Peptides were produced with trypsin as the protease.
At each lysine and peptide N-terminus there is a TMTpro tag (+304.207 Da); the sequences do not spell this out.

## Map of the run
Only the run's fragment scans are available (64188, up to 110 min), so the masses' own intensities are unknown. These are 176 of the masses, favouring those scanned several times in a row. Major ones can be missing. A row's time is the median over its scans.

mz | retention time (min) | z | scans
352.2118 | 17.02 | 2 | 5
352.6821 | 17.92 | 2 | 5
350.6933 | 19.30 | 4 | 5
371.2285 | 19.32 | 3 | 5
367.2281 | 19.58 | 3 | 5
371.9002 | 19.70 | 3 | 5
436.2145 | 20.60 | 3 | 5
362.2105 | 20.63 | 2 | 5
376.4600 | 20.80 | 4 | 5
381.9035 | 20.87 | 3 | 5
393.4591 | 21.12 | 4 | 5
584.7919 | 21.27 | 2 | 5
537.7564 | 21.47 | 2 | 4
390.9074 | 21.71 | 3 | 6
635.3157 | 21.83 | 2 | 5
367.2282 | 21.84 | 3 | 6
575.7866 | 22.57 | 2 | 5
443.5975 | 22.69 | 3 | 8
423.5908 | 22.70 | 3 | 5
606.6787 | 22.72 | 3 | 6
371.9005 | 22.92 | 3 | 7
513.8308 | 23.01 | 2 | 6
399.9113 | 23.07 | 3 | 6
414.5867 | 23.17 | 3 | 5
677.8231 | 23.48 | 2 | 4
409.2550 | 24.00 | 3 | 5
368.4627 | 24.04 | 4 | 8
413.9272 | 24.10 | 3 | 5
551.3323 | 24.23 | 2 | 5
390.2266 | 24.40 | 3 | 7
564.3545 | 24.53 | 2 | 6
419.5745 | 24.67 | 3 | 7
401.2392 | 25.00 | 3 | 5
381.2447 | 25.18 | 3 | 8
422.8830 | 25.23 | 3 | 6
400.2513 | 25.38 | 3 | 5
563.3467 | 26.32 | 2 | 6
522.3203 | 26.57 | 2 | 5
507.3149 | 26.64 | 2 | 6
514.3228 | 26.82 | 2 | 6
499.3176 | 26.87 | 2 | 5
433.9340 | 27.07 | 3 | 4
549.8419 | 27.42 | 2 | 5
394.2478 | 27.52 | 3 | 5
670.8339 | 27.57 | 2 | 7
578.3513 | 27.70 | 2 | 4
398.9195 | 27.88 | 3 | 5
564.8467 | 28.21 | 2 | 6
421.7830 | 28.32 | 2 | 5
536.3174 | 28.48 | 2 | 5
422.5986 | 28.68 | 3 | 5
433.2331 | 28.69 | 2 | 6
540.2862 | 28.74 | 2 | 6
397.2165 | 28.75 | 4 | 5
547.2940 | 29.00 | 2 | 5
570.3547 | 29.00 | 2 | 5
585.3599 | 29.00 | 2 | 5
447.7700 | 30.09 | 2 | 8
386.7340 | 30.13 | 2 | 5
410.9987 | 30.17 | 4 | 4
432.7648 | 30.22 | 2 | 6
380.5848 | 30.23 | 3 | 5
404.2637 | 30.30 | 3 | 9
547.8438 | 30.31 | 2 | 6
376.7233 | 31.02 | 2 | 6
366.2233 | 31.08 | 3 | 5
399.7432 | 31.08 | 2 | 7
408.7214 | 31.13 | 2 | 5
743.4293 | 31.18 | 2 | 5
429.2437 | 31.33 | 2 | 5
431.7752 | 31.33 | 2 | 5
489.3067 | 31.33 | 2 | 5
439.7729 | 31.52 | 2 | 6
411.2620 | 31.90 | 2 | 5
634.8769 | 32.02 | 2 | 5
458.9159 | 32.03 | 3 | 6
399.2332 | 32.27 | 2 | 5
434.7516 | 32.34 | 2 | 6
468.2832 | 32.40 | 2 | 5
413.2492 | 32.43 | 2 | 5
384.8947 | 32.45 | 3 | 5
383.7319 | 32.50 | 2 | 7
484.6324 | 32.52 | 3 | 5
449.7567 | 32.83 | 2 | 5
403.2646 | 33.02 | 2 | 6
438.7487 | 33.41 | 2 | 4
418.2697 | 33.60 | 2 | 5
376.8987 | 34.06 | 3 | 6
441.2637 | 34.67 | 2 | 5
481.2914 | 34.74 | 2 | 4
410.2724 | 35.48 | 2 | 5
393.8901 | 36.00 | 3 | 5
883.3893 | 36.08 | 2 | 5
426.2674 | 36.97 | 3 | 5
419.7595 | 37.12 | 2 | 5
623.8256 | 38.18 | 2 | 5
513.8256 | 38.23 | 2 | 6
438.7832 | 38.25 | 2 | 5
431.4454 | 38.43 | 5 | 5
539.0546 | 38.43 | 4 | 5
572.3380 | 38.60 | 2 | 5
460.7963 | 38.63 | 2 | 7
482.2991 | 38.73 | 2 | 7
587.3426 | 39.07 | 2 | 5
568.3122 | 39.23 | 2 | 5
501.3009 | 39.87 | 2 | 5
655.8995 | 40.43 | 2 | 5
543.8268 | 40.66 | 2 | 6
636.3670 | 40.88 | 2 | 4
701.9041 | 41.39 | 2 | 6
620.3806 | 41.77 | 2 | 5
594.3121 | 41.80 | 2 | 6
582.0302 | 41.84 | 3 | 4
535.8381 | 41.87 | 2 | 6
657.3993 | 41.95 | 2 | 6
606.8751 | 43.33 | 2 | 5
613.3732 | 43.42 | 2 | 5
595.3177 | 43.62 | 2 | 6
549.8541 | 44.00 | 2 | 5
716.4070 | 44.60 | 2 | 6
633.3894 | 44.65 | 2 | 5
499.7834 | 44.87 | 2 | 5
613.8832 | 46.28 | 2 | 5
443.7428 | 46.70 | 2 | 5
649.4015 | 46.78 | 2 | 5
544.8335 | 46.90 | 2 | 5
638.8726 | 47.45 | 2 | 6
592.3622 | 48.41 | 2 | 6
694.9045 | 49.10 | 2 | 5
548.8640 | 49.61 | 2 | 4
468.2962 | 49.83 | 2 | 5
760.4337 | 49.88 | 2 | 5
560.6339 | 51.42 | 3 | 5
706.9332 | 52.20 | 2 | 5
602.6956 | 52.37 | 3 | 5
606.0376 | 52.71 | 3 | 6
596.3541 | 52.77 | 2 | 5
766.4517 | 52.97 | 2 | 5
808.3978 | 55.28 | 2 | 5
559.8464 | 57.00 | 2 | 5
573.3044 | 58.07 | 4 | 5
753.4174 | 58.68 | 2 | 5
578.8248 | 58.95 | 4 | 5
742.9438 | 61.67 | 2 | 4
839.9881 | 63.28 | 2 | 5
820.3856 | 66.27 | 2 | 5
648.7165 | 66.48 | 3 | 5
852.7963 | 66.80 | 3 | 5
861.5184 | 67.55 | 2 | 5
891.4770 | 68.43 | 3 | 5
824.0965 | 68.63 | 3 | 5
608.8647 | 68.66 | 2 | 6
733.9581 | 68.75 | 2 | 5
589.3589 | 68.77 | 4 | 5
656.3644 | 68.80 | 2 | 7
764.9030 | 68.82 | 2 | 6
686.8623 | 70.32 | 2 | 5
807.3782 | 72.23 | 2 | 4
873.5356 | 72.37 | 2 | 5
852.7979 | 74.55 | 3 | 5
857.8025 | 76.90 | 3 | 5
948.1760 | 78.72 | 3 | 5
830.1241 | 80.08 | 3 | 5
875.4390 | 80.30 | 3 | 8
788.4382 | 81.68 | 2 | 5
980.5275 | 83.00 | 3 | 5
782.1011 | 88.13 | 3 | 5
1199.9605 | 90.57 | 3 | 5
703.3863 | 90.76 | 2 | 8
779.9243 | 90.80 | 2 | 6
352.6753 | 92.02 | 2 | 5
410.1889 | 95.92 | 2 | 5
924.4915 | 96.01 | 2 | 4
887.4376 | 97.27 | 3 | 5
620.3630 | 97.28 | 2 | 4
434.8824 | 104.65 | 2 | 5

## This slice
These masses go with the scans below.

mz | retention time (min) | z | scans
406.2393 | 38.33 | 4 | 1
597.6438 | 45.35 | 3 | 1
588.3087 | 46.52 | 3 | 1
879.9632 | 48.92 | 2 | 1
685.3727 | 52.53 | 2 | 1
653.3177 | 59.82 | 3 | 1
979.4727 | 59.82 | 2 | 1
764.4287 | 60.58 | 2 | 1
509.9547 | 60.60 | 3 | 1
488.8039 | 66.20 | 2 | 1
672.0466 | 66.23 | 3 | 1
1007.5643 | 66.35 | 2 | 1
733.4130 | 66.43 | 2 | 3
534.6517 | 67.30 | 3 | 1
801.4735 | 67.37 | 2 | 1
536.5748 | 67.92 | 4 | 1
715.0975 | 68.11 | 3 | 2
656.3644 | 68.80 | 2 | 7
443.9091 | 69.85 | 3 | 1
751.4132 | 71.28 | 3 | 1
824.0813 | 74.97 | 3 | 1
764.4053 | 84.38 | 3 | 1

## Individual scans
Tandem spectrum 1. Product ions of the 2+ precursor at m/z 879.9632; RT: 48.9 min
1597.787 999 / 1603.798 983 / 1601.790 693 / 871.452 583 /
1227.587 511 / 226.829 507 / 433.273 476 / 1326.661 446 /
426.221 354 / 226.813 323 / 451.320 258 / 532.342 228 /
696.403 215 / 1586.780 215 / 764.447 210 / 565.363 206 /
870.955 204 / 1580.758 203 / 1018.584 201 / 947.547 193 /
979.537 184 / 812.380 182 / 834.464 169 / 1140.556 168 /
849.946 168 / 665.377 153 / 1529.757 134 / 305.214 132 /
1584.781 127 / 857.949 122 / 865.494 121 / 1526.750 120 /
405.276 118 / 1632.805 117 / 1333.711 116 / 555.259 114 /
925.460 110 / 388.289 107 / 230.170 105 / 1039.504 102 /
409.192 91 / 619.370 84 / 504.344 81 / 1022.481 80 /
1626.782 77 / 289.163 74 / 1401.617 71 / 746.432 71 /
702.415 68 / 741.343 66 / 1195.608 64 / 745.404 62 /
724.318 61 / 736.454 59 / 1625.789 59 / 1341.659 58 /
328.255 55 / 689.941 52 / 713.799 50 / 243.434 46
Ion assignments: y2 289.16 | whole tag 305.21 | a1 405.28 | y3-NH3 409.19 | y3 426.22 | b1 433.27 | a2 504.34 | b2 532.34 | y4 555.26 | b3 619.37 | b4-H2O 702.42 | y5-NH3 724.32 | y5 741.34 | y6 812.38 | b5 834.46 | precursor-H2O²⁺ 870.96 | precursor-NH3²⁺ 871.45 | y7 925.46 | b6 947.55 | b7 1018.58 | y8-NH3 1022.48 | y8 1039.50 | y9 1140.56 | y10 1227.59 | y11 1326.66 | b9 1333.71
Proposed sequence: QVSTNLAWEHNR
Assignment confidence: 0.99
Other contenders: none found

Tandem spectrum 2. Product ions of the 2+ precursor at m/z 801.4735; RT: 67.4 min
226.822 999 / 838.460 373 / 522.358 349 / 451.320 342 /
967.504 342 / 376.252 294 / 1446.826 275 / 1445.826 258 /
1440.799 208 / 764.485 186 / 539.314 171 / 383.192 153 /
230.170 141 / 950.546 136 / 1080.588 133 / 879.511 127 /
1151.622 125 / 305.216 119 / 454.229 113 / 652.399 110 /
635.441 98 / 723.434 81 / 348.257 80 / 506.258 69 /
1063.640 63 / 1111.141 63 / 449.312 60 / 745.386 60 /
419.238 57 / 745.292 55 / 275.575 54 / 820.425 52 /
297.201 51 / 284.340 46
Ion assignments: whole tag 305.22 | a1 348.26 | b1 376.25 | y1 451.32 | y2 522.36 | b2 539.31 | y3 635.44 | b3 652.40 | b4 723.43 | y4 764.49 | b5 838.46 | y5 879.51 | y6 950.55 | b6 967.50 | y7 1063.64 | b7 1080.59 | b8 1151.62
Proposed sequence: AYLADEIAK
Assignment confidence: 0.99
Other contenders: none found

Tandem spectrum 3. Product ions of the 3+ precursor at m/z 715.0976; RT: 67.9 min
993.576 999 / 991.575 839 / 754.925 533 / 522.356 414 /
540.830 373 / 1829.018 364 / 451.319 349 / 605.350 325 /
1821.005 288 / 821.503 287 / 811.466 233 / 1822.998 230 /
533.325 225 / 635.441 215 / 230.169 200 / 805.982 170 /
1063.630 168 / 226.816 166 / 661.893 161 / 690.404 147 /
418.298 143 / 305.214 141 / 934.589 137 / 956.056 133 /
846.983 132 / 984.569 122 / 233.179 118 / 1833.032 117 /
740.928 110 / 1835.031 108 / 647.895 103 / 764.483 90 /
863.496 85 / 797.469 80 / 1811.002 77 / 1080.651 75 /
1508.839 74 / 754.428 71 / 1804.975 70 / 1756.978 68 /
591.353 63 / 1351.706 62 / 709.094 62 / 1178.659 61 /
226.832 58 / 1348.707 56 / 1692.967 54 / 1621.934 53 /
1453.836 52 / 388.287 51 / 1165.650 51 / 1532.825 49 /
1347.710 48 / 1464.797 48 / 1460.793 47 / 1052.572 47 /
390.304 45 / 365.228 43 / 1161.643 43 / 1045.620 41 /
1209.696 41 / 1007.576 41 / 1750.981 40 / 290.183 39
Ion assignments: whole tag 305.21 | a1 390.30 | b1 418.30 | y1 451.32 | y2 522.36 | b2 533.33 | b4²⁺ 540.83 | b5²⁺ 605.35 | y3 635.44 | b6²⁺ 661.89 | b7²⁺ 690.40 | precursor-H2O³⁺ 709.09 | b8²⁺ 754.93 | y4 764.48 | y9-NH3²⁺ 797.47 | y9²⁺ 805.98 | b9²⁺ 811.47 | y5 821.50 | b10²⁺ 846.98 | y10²⁺ 863.50 | y6 934.59 | y7-H2O 1045.62 | y7 1063.63 | b4 1080.65 | y8 1178.66 | b5 1209.70 | b8 1508.84 | b9 1621.93 | b10 1692.97
Proposed sequence: LDKDELGEIAK
Assignment confidence: 0.99
Other contenders: none found

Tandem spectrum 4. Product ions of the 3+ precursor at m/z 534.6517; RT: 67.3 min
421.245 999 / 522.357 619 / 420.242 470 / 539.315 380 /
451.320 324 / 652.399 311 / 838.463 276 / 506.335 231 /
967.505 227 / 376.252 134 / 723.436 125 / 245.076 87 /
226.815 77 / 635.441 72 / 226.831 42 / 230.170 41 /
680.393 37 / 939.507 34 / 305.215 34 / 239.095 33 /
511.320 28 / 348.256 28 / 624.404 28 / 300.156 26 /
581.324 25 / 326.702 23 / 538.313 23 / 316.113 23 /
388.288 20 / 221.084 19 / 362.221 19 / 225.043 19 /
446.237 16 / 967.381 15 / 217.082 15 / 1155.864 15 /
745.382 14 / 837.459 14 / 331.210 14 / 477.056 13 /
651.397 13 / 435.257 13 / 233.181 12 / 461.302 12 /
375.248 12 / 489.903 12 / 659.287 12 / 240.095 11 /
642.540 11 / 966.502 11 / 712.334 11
Same neutral mass as scan 2, at another charge and at about the same time. Recurring here: that scan's b2, b3, b4, b5, b6, y1, y2 and y3.
Ion assignments: int(DE-CO) 217.08 | int(DE) 245.08 | int(LAD) 300.16 | whole tag 305.22 | int(ADE) 316.11 | a1 348.26 | b1 376.25 | y1 451.32 | a2 511.32 | y2 522.36 | b2 539.32 | a3 624.40 | y3 635.44 | b3 652.40 | b4 723.44 | b5 838.46 | a6 939.51 | b6 967.51
Proposed sequence: AYLADEIAK
Assignment confidence: 0.99
Other contenders: none found

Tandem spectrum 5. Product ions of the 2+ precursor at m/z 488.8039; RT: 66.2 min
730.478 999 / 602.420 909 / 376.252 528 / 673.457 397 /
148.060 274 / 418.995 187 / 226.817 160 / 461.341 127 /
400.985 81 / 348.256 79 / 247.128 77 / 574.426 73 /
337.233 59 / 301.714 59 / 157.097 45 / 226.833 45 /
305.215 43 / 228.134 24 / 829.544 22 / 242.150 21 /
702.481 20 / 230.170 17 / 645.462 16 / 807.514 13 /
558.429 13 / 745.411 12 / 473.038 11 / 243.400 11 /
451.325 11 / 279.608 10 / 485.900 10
Ion assignments: y1 148.06 | int(GV) 157.10 | int(AGV) 228.13 | int(IAG) 242.15 | y2 247.13 | whole tag 305.22 | a1 348.26 | b1 376.25 | a2 461.34 | a3 574.43 | b3 602.42 | a4 645.46 | b4 673.46 | a5 702.48 | b5 730.48 | b6 829.54
Proposed sequence: AIIAGVE
Assignment confidence: 0.75
Other contenders: none found

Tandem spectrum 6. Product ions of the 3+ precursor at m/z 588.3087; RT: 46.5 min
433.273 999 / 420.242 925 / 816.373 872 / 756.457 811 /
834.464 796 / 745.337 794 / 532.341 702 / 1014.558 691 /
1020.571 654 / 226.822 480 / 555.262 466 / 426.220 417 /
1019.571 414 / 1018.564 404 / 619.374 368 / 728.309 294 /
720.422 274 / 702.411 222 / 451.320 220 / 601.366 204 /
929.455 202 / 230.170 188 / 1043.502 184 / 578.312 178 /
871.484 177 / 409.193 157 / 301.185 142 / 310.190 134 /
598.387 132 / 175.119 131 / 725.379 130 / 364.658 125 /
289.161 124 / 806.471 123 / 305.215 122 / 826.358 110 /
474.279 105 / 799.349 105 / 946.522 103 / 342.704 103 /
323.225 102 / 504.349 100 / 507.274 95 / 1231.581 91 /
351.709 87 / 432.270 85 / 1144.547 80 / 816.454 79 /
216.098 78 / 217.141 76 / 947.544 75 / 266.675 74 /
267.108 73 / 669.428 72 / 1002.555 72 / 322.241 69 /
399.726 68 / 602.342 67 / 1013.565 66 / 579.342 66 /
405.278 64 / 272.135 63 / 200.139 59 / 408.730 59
Compared with scan 1, this peptide measures about 3.99 Da heavier. Shared peaks include scan 1's b1, b2, b3, b5, b6, y2, y3 and y4. Shifted by that mass: scan 1's y5 to 745.34, y6 to 816.37, y7 to 929.46, y8 to 1043.50, y9 to 1144.55.
Ion assignments: y1 175.12 | int(TN) 216.10 | int(EH) 267.11 | y2-NH3 272.14 | y2 289.16 | whole tag 305.22 | y5-NH3²⁺ 364.66 | a1 405.28 | y3-NH3 409.19 | y3 426.22 | b1 433.27 | a2 504.35 | b2 532.34 | y4 555.26 | b3-H2O 601.37 | b3-NH3 602.34 | b3 619.37 | b4-H2O 702.41 | b4 720.42 | y5-NH3 728.31 | y5 745.34 | y6-NH3 799.35 | a5 806.47 | y6 816.37 | b5-H2O 816.45 | b5 834.46 | y7 929.46 | b6 947.54 | y8 1043.50 | y9 1144.55 | y10 1231.58
Proposed sequence: QVSTNLAW(kyn)EHNR
Assignment confidence: 0.90
Other contenders: none found

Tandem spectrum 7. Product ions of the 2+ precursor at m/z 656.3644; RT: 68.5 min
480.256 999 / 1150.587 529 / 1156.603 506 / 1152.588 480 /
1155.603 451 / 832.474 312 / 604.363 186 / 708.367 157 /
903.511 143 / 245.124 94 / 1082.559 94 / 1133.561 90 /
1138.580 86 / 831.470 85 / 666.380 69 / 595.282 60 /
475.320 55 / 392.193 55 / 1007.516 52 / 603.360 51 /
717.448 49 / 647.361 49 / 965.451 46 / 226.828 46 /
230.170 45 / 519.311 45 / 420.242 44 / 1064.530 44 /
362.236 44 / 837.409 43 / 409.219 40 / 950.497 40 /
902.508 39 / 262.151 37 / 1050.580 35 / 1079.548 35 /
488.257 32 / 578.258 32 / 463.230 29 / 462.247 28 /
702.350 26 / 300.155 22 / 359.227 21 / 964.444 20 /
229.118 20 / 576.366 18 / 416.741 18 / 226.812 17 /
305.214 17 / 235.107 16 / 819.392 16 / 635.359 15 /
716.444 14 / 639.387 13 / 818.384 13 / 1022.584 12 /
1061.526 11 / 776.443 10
Ion assignments: int(ID) 229.12 | int(FS) 235.11 | y2-NH3 245.12 | y2 262.15 | int(IDA) 300.16 | whole tag 305.21 | b1 362.24 | y3-NH3 392.19 | y3 409.22 | y4-H2O 462.25 | y4-NH3 463.23 | b2 475.32 | y4 480.26 | a3 576.37 | y5-NH3 578.26 | y5 595.28 | b3 604.36 | precursor-H2O²⁺ 647.36 | y6 708.37 | b4 717.45 | y7-H2O 819.39 | b5 832.47 | y7 837.41 | b6 903.51 | y8 950.50 | a7 1022.58 | b7 1050.58
Proposed sequence: GLEIDAFSR
Assignment confidence: 0.99
Other contenders: none found

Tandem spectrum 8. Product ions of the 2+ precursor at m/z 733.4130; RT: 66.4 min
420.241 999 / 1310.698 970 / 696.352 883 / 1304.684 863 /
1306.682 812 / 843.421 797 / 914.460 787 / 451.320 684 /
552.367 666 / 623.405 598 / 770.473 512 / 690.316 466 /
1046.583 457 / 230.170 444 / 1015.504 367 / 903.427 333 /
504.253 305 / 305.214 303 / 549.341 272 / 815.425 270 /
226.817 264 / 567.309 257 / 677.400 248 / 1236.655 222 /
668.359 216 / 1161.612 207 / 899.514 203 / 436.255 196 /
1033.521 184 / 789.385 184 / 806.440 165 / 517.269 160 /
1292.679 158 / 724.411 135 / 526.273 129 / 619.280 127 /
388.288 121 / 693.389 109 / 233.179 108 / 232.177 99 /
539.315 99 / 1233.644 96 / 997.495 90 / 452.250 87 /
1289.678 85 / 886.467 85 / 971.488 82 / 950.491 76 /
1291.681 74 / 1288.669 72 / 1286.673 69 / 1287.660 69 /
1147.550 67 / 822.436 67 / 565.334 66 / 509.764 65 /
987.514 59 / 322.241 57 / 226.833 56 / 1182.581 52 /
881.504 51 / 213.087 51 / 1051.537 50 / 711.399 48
Ion assignments: whole tag 305.21 | b1 420.24 | y1 451.32 | a2 539.32 | y2 552.37 | b2 567.31 | y3 623.41 | a3 668.36 | b3 696.35 | precursor-H2O²⁺ 724.41 | y4 770.47 | a4 815.43 | b4 843.42 | y5-H2O 881.50 | a5 886.47 | y5 899.51 | b5 914.46 | a6 987.51 | b6-H2O 997.50 | b6 1015.50 | y6 1046.58
Proposed sequence: DFEFATK
Assignment confidence: 0.99
Other contenders: none found
Likely co-fragmented peptide: M(ox)IQEQTMLNVADNSGAR [z=3] - y5 504.25 | b2 565.33 | y6 619.28 | y7 690.32 | b3 693.39 | y8 789.39 | b4 822.44 | y9 903.43 | b5 950.49 | b6 1051.54 | y11 1147.55 | b7 1182.58

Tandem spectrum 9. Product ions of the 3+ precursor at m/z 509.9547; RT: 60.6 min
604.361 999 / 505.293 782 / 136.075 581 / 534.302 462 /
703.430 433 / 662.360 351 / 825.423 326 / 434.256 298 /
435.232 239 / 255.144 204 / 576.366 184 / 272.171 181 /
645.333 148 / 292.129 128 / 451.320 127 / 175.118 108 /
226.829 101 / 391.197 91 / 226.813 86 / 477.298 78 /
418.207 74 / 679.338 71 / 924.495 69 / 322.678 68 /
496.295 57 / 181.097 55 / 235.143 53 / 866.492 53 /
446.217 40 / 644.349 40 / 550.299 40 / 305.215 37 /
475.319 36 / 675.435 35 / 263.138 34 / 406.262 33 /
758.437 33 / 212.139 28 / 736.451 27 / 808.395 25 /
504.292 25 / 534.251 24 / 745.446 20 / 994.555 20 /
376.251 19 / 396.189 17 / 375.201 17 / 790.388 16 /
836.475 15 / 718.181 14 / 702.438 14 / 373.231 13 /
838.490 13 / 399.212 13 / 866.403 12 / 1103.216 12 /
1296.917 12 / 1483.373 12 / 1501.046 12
Ion assignments: imm. Y 136.08 | y1 175.12 | int(VY-CO) 235.14 | y2-NH3 255.14 | int(VY) 263.14 | y2 272.17 | int(YQ) 292.13 | whole tag 305.22 | int(VYQ) 391.20 | a1 406.26 | y3-NH3 418.21 | b1 434.26 | y3 435.23 | a2 477.30 | b2 505.29 | y4 534.30 | a3 576.37 | b3 604.36 | y5-NH3 645.33 | y5 662.36 | a4 675.44 | b4 703.43 | y6-NH3 808.40 | y6 825.42 | b5 866.49 | y7 924.50 | b6 994.56
Proposed sequence: EAVVYQVYPR
Assignment confidence: 0.99
Other contenders: none found

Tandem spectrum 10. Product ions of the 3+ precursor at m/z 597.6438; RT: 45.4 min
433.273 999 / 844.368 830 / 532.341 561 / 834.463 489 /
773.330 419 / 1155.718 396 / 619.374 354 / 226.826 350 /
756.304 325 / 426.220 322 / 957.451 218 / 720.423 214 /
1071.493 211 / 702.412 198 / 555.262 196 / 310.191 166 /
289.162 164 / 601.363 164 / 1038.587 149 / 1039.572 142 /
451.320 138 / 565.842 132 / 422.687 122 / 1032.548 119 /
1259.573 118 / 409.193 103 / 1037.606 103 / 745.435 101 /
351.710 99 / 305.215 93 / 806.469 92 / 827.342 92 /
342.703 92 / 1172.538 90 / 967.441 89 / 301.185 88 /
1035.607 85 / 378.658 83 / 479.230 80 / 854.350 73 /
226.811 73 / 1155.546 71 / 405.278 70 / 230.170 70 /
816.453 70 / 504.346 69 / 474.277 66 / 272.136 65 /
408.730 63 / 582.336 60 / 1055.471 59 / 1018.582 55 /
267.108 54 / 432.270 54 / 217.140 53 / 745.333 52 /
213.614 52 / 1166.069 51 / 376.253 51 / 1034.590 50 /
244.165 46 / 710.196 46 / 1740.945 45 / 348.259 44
Relative to scan 1, the neutral mass is about 32.00 Da heavier. The peaks in common include that scan's b1, b2, b3, b5, b7, y2, y3 and y4. Moved by the same mass: scan 1's y5 to 773.33, y6 to 844.37, y7 to 957.45, y8 to 1071.49, y9 to 1172.54.
Ion assignments: y3²⁺ 213.61 | int(EH) 267.11 | y2-NH3 272.14 | y2 289.16 | whole tag 305.22 | y5-NH3²⁺ 378.66 | a1 405.28 | y3-NH3 409.19 | y6²⁺ 422.69 | y3 426.22 | b1 433.27 | y7²⁺ 479.23 | a2 504.35 | b2 532.34 | y4 555.26 | b3-H2O 601.36 | b3 619.37 | b4-H2O 702.41 | b4 720.42 | y5-NH3 756.30 | y5 773.33 | a5 806.47 | b5-H2O 816.45 | y6-NH3 827.34 | b5 834.46 | y6 844.37 | y7 957.45 | b7 1018.58 | y8 1071.49 | y9 1172.54 | y10 1259.57
Proposed sequence: QVSTNLAW(diox)EHNR
Assignment confidence: 0.90
Other contenders: none found

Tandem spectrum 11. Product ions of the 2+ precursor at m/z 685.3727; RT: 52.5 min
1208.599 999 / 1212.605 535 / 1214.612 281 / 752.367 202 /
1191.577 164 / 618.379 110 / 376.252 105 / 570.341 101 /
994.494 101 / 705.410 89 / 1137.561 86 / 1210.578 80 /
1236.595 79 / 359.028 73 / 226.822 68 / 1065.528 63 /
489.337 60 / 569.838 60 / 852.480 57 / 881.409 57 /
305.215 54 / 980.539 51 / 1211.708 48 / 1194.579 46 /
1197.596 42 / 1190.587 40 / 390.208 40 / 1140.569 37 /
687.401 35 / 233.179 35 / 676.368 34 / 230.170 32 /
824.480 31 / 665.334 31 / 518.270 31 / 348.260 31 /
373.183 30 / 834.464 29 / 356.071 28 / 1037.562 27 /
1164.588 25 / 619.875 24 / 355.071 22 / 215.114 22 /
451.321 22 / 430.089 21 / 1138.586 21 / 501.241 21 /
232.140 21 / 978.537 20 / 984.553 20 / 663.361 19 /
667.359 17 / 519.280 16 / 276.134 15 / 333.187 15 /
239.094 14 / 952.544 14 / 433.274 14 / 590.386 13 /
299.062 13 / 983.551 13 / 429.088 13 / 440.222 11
Ion assignments: y2-NH3 215.11 | y2 232.14 | whole tag 305.22 | y3 333.19 | a1 348.26 | y4-NH3 373.18 | b1 376.25 | y4 390.21 | b2 489.34 | y5-NH3 501.24 | y5 518.27 | a3 590.39 | b3 618.38 | y6 665.33 | precursor-H2O²⁺ 676.37 | b4-H2O 687.40 | b4 705.41 | y7 752.37 | a5 824.48 | b5-H2O 834.46 | b5 852.48 | y8 881.41 | a6 952.54 | b6 980.54 | y9 994.49 | b7 1037.56
Proposed sequence: ALESFQGTGR
Assignment confidence: 0.99
Other contenders: none found

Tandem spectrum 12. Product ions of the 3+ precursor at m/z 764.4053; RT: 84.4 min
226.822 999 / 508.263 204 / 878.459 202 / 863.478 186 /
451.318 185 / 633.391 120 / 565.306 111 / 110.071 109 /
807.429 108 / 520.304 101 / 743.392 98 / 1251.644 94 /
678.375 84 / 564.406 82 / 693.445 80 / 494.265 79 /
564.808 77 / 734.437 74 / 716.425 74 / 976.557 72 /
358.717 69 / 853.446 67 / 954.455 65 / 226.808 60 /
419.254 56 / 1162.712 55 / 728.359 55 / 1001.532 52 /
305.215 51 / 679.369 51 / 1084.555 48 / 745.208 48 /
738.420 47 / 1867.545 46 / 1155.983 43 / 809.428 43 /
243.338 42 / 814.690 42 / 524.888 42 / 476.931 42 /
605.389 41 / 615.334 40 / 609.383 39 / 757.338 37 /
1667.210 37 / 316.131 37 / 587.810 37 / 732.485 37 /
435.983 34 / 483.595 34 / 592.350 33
Ion assignments: imm. H 110.07 | whole tag 305.22 | int(PAM(ox)) 316.13 | b1 419.25 | b2 520.30 | y5-NH3 592.35 | a3 605.39 | y5 609.38 | b3 633.39 | b4-H2O 716.43 | b4 734.44 | y6 738.42 | y7 853.45 | b5 863.48 | b6 976.56 | y11-CH4SO 1251.64
Proposed sequence: NTITELPAM(ox)FDELAHIR
Assignment confidence: 0.99
Other contenders: none found

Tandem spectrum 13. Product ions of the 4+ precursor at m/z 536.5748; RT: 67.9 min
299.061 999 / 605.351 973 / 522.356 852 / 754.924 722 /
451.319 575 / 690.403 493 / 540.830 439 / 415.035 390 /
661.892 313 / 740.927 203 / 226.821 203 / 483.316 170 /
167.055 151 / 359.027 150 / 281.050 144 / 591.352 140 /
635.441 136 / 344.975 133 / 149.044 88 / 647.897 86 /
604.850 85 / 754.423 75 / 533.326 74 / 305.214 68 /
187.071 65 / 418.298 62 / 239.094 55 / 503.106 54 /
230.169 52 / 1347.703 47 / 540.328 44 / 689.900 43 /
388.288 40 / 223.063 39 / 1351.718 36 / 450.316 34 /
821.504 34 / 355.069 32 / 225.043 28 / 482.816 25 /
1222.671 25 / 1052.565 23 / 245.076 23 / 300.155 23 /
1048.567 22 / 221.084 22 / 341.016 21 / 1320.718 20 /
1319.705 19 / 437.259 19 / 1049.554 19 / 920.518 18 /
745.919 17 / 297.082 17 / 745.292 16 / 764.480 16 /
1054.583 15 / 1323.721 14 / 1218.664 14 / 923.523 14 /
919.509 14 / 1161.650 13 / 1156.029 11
Same neutral mass as scan 3, in a different charge state and at about the same time. Recurring here: that scan's b6²⁺, b7²⁺, b8²⁺, y1, y2, y3, y4 and y5.
Ion assignments: int(GE) 187.07 | int(DE) 245.08 | int(ELG) 300.16 | whole tag 305.21 | b1 418.30 | y1 451.32 | b3²⁺ 483.32 | y2 522.36 | b2 533.33 | b4²⁺ 540.83 | b5²⁺ 605.35 | y3 635.44 | b6²⁺ 661.89 | b7²⁺ 690.40 | b8-H2O²⁺ 745.92 | b8²⁺ 754.92 | y4 764.48 | y5 821.50
Proposed sequence: LDKDELGEIAK
Assignment confidence: 0.99
Other contenders: none found

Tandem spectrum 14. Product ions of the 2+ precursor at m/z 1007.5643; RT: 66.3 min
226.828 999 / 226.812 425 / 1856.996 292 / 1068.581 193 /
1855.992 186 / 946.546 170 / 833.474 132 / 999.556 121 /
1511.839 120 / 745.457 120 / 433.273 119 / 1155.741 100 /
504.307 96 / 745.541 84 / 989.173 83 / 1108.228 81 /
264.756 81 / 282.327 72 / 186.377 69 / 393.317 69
Ion assignments: b1 433.27 | b2 504.31 | b5 833.47 | b6 946.55 | y10 1068.58
Proposed sequence: QASEILPSNSINPALR
Assignment confidence: 0.90
Other contenders: none found

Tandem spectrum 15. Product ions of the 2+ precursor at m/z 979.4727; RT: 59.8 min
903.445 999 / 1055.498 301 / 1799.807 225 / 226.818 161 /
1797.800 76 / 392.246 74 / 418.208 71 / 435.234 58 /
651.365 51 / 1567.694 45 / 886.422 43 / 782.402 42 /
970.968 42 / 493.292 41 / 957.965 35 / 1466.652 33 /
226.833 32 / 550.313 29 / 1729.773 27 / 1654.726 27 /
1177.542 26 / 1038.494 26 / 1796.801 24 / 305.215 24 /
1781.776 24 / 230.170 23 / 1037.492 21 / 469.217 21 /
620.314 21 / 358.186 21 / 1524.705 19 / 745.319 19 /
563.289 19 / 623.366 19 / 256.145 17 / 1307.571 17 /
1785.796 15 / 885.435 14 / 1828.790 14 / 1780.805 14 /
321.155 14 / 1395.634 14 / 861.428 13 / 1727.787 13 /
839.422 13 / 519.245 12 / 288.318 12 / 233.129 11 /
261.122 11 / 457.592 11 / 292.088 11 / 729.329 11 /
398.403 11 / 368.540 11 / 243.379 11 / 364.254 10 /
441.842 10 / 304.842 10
Ion assignments: int(PY-CO) 233.13 | int(PY) 261.12 | whole tag 305.22 | y2-NH3 321.16 | a1 364.25 | b1 392.25 | y3-NH3 418.21 | y3 435.23 | int(PWGQ) 469.22 | b2 493.29 | b3 550.31 | y4 563.29 | y5 620.31 | a4 623.37 | b4 651.37 | int(PWGQPY) 729.33 | b5 782.40 | b6 839.42 | y7-NH3 886.42 | y7 903.45 | precursor-NH3²⁺ 970.97 | b8-H2O 1037.49 | b8-H2O M+1 1038.49 | b8 1055.50 | y11 1307.57
Proposed sequence: STGTMGTDPWGQPYR
Assignment confidence: 0.99
Other contenders: none found

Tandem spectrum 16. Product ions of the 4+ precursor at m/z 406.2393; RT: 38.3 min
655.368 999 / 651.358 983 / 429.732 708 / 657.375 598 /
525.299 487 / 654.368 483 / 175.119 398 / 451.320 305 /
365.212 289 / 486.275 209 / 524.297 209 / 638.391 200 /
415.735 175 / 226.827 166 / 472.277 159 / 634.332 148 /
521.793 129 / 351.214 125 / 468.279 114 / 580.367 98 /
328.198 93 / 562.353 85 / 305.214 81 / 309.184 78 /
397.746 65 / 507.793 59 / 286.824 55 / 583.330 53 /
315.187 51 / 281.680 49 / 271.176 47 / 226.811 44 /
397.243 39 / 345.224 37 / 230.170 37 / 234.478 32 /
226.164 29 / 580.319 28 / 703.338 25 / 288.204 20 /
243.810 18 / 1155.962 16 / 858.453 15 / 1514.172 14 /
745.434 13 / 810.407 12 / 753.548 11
Ion assignments: y1²⁺ 226.16 | b3³⁺ 243.81 | y2-H2O²⁺ 281.68 | b4³⁺ 286.82 | whole tag 305.21 | b3²⁺ 365.21 | b4²⁺ 429.73 | y1 451.32 | b5²⁺ 486.28 | b6²⁺ 521.79 | y2-H2O 562.35 | y2 580.37 | b4 858.45
Proposed sequence: RMHELAEK
Assignment confidence: 0.95
Other contenders: none found

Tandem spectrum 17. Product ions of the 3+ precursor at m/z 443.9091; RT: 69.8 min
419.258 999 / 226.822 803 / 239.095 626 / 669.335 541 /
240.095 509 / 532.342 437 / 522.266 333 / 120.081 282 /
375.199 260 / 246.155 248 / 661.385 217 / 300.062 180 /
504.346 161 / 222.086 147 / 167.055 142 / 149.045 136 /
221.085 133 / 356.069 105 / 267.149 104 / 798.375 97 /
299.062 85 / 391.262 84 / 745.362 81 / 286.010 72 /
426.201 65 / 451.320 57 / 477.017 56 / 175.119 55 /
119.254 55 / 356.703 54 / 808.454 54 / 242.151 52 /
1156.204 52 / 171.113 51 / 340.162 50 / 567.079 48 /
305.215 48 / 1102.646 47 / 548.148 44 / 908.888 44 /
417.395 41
Ion assignments: imm. F 120.08 | y1 175.12 | y2 246.16 | whole tag 305.22 | y3 375.20 | a1 391.26 | b1 419.26 | a2 504.35 | y4 522.27 | b2 532.34 | b3 661.39 | y5 669.34 | y6 798.38 | b4 808.45
Proposed sequence: NIEFFEAR
Assignment confidence: 0.99
Other contenders: none found

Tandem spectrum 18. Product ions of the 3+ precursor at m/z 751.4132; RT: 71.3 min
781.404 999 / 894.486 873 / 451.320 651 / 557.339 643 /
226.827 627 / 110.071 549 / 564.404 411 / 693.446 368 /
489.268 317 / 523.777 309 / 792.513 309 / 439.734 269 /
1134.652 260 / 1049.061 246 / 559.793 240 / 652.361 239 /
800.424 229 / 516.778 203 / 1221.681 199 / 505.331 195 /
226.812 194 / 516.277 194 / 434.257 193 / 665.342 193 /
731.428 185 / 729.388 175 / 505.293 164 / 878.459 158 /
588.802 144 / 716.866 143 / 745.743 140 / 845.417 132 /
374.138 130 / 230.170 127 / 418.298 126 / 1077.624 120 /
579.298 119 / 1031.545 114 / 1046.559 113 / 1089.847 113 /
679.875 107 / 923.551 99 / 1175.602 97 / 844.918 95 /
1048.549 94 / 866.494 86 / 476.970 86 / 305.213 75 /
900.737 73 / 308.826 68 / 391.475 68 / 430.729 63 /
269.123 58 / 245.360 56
Ion assignments: imm. H 110.07 | whole tag 305.21 | b1 434.26 | y1 451.32 | b2 505.29 | b6²⁺ 516.28 | b6²⁺ M+1 516.78 | b7²⁺ 559.79 | y2 564.40 | b8-H2O²⁺ 579.30 | b3 652.36 | b10²⁺ 665.34 | y10²⁺ 679.88 | y3 693.45 | precursor-NH3³⁺ 745.74 | b4 781.40 | y4 792.51 | b13²⁺ 844.92 | b13²⁺ M+1 845.42 | a5 866.49 | b5 894.49 | y5 923.55 | b6 1031.55 | y7 1077.62 | y8 1134.65 | b8 1175.60 | y9 1221.68
Proposed sequence: EAFELHSGPGMVEIK
Assignment confidence: 0.99
Other contenders: none found

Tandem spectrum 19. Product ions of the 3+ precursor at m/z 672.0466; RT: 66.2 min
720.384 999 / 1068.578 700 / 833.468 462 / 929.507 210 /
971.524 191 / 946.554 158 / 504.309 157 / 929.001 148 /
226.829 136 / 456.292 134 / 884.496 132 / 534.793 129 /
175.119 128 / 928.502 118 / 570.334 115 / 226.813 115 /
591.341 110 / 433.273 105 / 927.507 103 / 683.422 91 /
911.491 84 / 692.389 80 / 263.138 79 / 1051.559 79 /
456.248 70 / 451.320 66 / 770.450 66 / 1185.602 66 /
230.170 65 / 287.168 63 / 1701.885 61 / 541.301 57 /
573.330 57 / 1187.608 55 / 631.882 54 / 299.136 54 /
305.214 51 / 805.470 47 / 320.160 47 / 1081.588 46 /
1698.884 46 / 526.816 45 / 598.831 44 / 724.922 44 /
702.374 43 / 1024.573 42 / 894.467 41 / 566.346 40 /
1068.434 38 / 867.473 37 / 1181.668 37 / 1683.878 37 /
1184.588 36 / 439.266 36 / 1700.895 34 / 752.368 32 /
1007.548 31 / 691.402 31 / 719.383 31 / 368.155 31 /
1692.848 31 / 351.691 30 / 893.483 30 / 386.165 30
The same neutral mass as scan 14, in a different charge state and at about the same time. Recurring here: scan 14's b1, b2, b5, b6 and y10.
Ion assignments: y1 175.12 | int(PSN) 299.14 | whole tag 305.21 | int(PSNS) 386.17 | b1 433.27 | y4-NH3 439.27 | y4 456.29 | b2 504.31 | y10²⁺ 534.79 | y5 570.33 | b3-H2O 573.33 | b3 591.34 | y6 683.42 | a4 692.39 | b4-H2O 702.37 | b4 720.38 | y7 770.45 | a5 805.47 | b5 833.47 | y8-NH3 867.47 | y8 884.50 | b6 946.55 | y9 971.52 | y10-NH3 1051.56 | y10 1068.58 | y11 1181.67
Proposed sequence: QASEILPSNSINPALR
Assignment confidence: 0.99
Other contenders: none found

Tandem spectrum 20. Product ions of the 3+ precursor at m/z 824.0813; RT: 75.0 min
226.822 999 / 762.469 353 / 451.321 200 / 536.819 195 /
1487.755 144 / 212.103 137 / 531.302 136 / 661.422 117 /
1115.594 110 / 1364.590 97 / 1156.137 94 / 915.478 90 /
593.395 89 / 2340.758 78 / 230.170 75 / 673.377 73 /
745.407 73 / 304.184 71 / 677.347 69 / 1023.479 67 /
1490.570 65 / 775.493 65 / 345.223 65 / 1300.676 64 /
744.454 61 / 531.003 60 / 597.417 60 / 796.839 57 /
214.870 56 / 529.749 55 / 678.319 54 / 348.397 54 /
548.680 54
Ion assignments: y3 345.22 | y4 531.30 | y6 673.38 | b4-H2O 677.35 | y8 915.48 | y10 1115.59 | y12 1300.68
Proposed sequence: SESSEAQFNASLNQAAWGLR
Assignment confidence: 0.90
Other contenders: none found

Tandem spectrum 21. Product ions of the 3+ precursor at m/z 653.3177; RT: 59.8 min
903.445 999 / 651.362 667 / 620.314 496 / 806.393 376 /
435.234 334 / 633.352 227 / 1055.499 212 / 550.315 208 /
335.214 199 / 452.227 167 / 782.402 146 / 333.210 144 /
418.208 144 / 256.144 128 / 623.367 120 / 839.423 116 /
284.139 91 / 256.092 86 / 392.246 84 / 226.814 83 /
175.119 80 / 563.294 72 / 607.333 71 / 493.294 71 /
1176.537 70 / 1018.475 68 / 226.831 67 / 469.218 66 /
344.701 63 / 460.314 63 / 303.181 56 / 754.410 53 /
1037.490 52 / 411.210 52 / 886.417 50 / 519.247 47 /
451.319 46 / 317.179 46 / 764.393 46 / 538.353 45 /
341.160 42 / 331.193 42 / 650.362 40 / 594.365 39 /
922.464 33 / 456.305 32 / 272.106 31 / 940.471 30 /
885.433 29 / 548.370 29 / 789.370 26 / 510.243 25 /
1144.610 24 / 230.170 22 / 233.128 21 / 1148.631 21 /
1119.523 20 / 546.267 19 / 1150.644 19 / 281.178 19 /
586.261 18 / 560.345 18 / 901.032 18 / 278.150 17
The same neutral mass as scan 15, at another charge and at about the same time. The peaks in common include scan 15's b4, b5, b6, b8, y3, y4, y5 and y7.
Ion assignments: y1 175.12 | int(PW-CO) 256.14 | int(PW) 284.14 | int(PWG) 341.16 | b1 392.25 | y3-NH3 418.21 | y3 435.23 | y7²⁺ 452.23 | int(PWGQ) 469.22 | b2 493.29 | y4-NH3 546.27 | b3 550.32 | y4 563.29 | y5 620.31 | a4 623.37 | b4-H2O 633.35 | b4 651.36 | a5 754.41 | b5-H2O 764.39 | b5 782.40 | y6-NH3 789.37 | y6 806.39 | b6 839.42 | y7-NH3 886.42 | y7 903.45 | b7-H2O 922.46 | b7 940.47 | y8 1018.48 | b8-H2O 1037.49 | b8 1055.50 | y9 1119.52 | y10 1176.54
Proposed sequence: STGTMGTDPWGQPYR
Assignment confidence: 0.99
Other contenders: none found

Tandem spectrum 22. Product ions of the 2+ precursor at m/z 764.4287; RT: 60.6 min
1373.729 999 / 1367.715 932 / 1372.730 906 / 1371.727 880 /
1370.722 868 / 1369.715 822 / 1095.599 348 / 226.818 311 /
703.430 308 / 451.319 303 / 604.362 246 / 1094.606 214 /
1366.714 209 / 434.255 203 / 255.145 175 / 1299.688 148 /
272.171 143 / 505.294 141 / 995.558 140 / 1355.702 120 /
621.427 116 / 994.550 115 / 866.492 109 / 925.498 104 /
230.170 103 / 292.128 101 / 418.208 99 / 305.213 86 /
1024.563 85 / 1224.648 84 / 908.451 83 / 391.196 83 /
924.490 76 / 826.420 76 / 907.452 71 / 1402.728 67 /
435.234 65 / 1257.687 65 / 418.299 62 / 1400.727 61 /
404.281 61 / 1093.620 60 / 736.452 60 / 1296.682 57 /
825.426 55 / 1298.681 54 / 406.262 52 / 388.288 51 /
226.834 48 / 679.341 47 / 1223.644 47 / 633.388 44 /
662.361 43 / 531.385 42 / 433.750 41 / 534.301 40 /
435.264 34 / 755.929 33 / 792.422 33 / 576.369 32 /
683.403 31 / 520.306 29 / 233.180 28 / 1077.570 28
The same neutral mass as scan 9, in a different charge state and at about the same time. The peaks in common include that scan's b5, b6, y2, y3, y4, y5, y6 and y7.
Ion assignments: y2-NH3 255.15 | y2 272.17 | whole tag 305.21 | int(VYQ) 391.20 | a1 406.26 | y3-NH3 418.21 | b1 434.26 | y3 435.23 | b2 505.29 | y4 534.30 | a3 576.37 | b3 604.36 | y5 662.36 | b4 703.43 | y6 825.43 | b5 866.49 | y7 924.49 | b6 994.55 | b6 M+1 995.56 | y9-NH3 1077.57 | b7 1093.62 | y9 1094.61
Proposed sequence: EAVVYQVYPR
Assignment confidence: 0.99
Other contenders: none found

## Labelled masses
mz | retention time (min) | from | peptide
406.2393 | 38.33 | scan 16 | RMHELAEK
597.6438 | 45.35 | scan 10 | QVSTNLAW(diox)EHNR
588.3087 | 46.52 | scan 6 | QVSTNLAW(kyn)EHNR
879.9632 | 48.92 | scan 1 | QVSTNLAWEHNR
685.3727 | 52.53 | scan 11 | ALESFQGTGR
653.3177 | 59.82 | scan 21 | STGTMGTDPWGQPYR
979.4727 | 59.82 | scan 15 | STGTMGTDPWGQPYR
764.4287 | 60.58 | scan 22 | EAVVYQVYPR
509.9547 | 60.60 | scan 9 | EAVVYQVYPR
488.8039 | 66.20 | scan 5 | AIIAGVE (uncertain)
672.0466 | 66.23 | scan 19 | QASEILPSNSINPALR
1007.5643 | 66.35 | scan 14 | QASEILPSNSINPALR
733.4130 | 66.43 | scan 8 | DFEFATK
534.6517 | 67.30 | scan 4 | AYLADEIAK
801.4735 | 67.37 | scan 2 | AYLADEIAK
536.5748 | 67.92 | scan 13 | LDKDELGEIAK
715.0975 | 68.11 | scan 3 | LDKDELGEIAK
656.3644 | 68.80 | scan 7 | GLEIDAFSR
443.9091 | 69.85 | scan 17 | NIEFFEAR
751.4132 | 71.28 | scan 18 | EAFELHSGPGMVEIK
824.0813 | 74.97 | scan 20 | SESSEAQFNASLNQAAWGLR
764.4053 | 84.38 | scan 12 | NTITELPAM(ox)FDELAHIR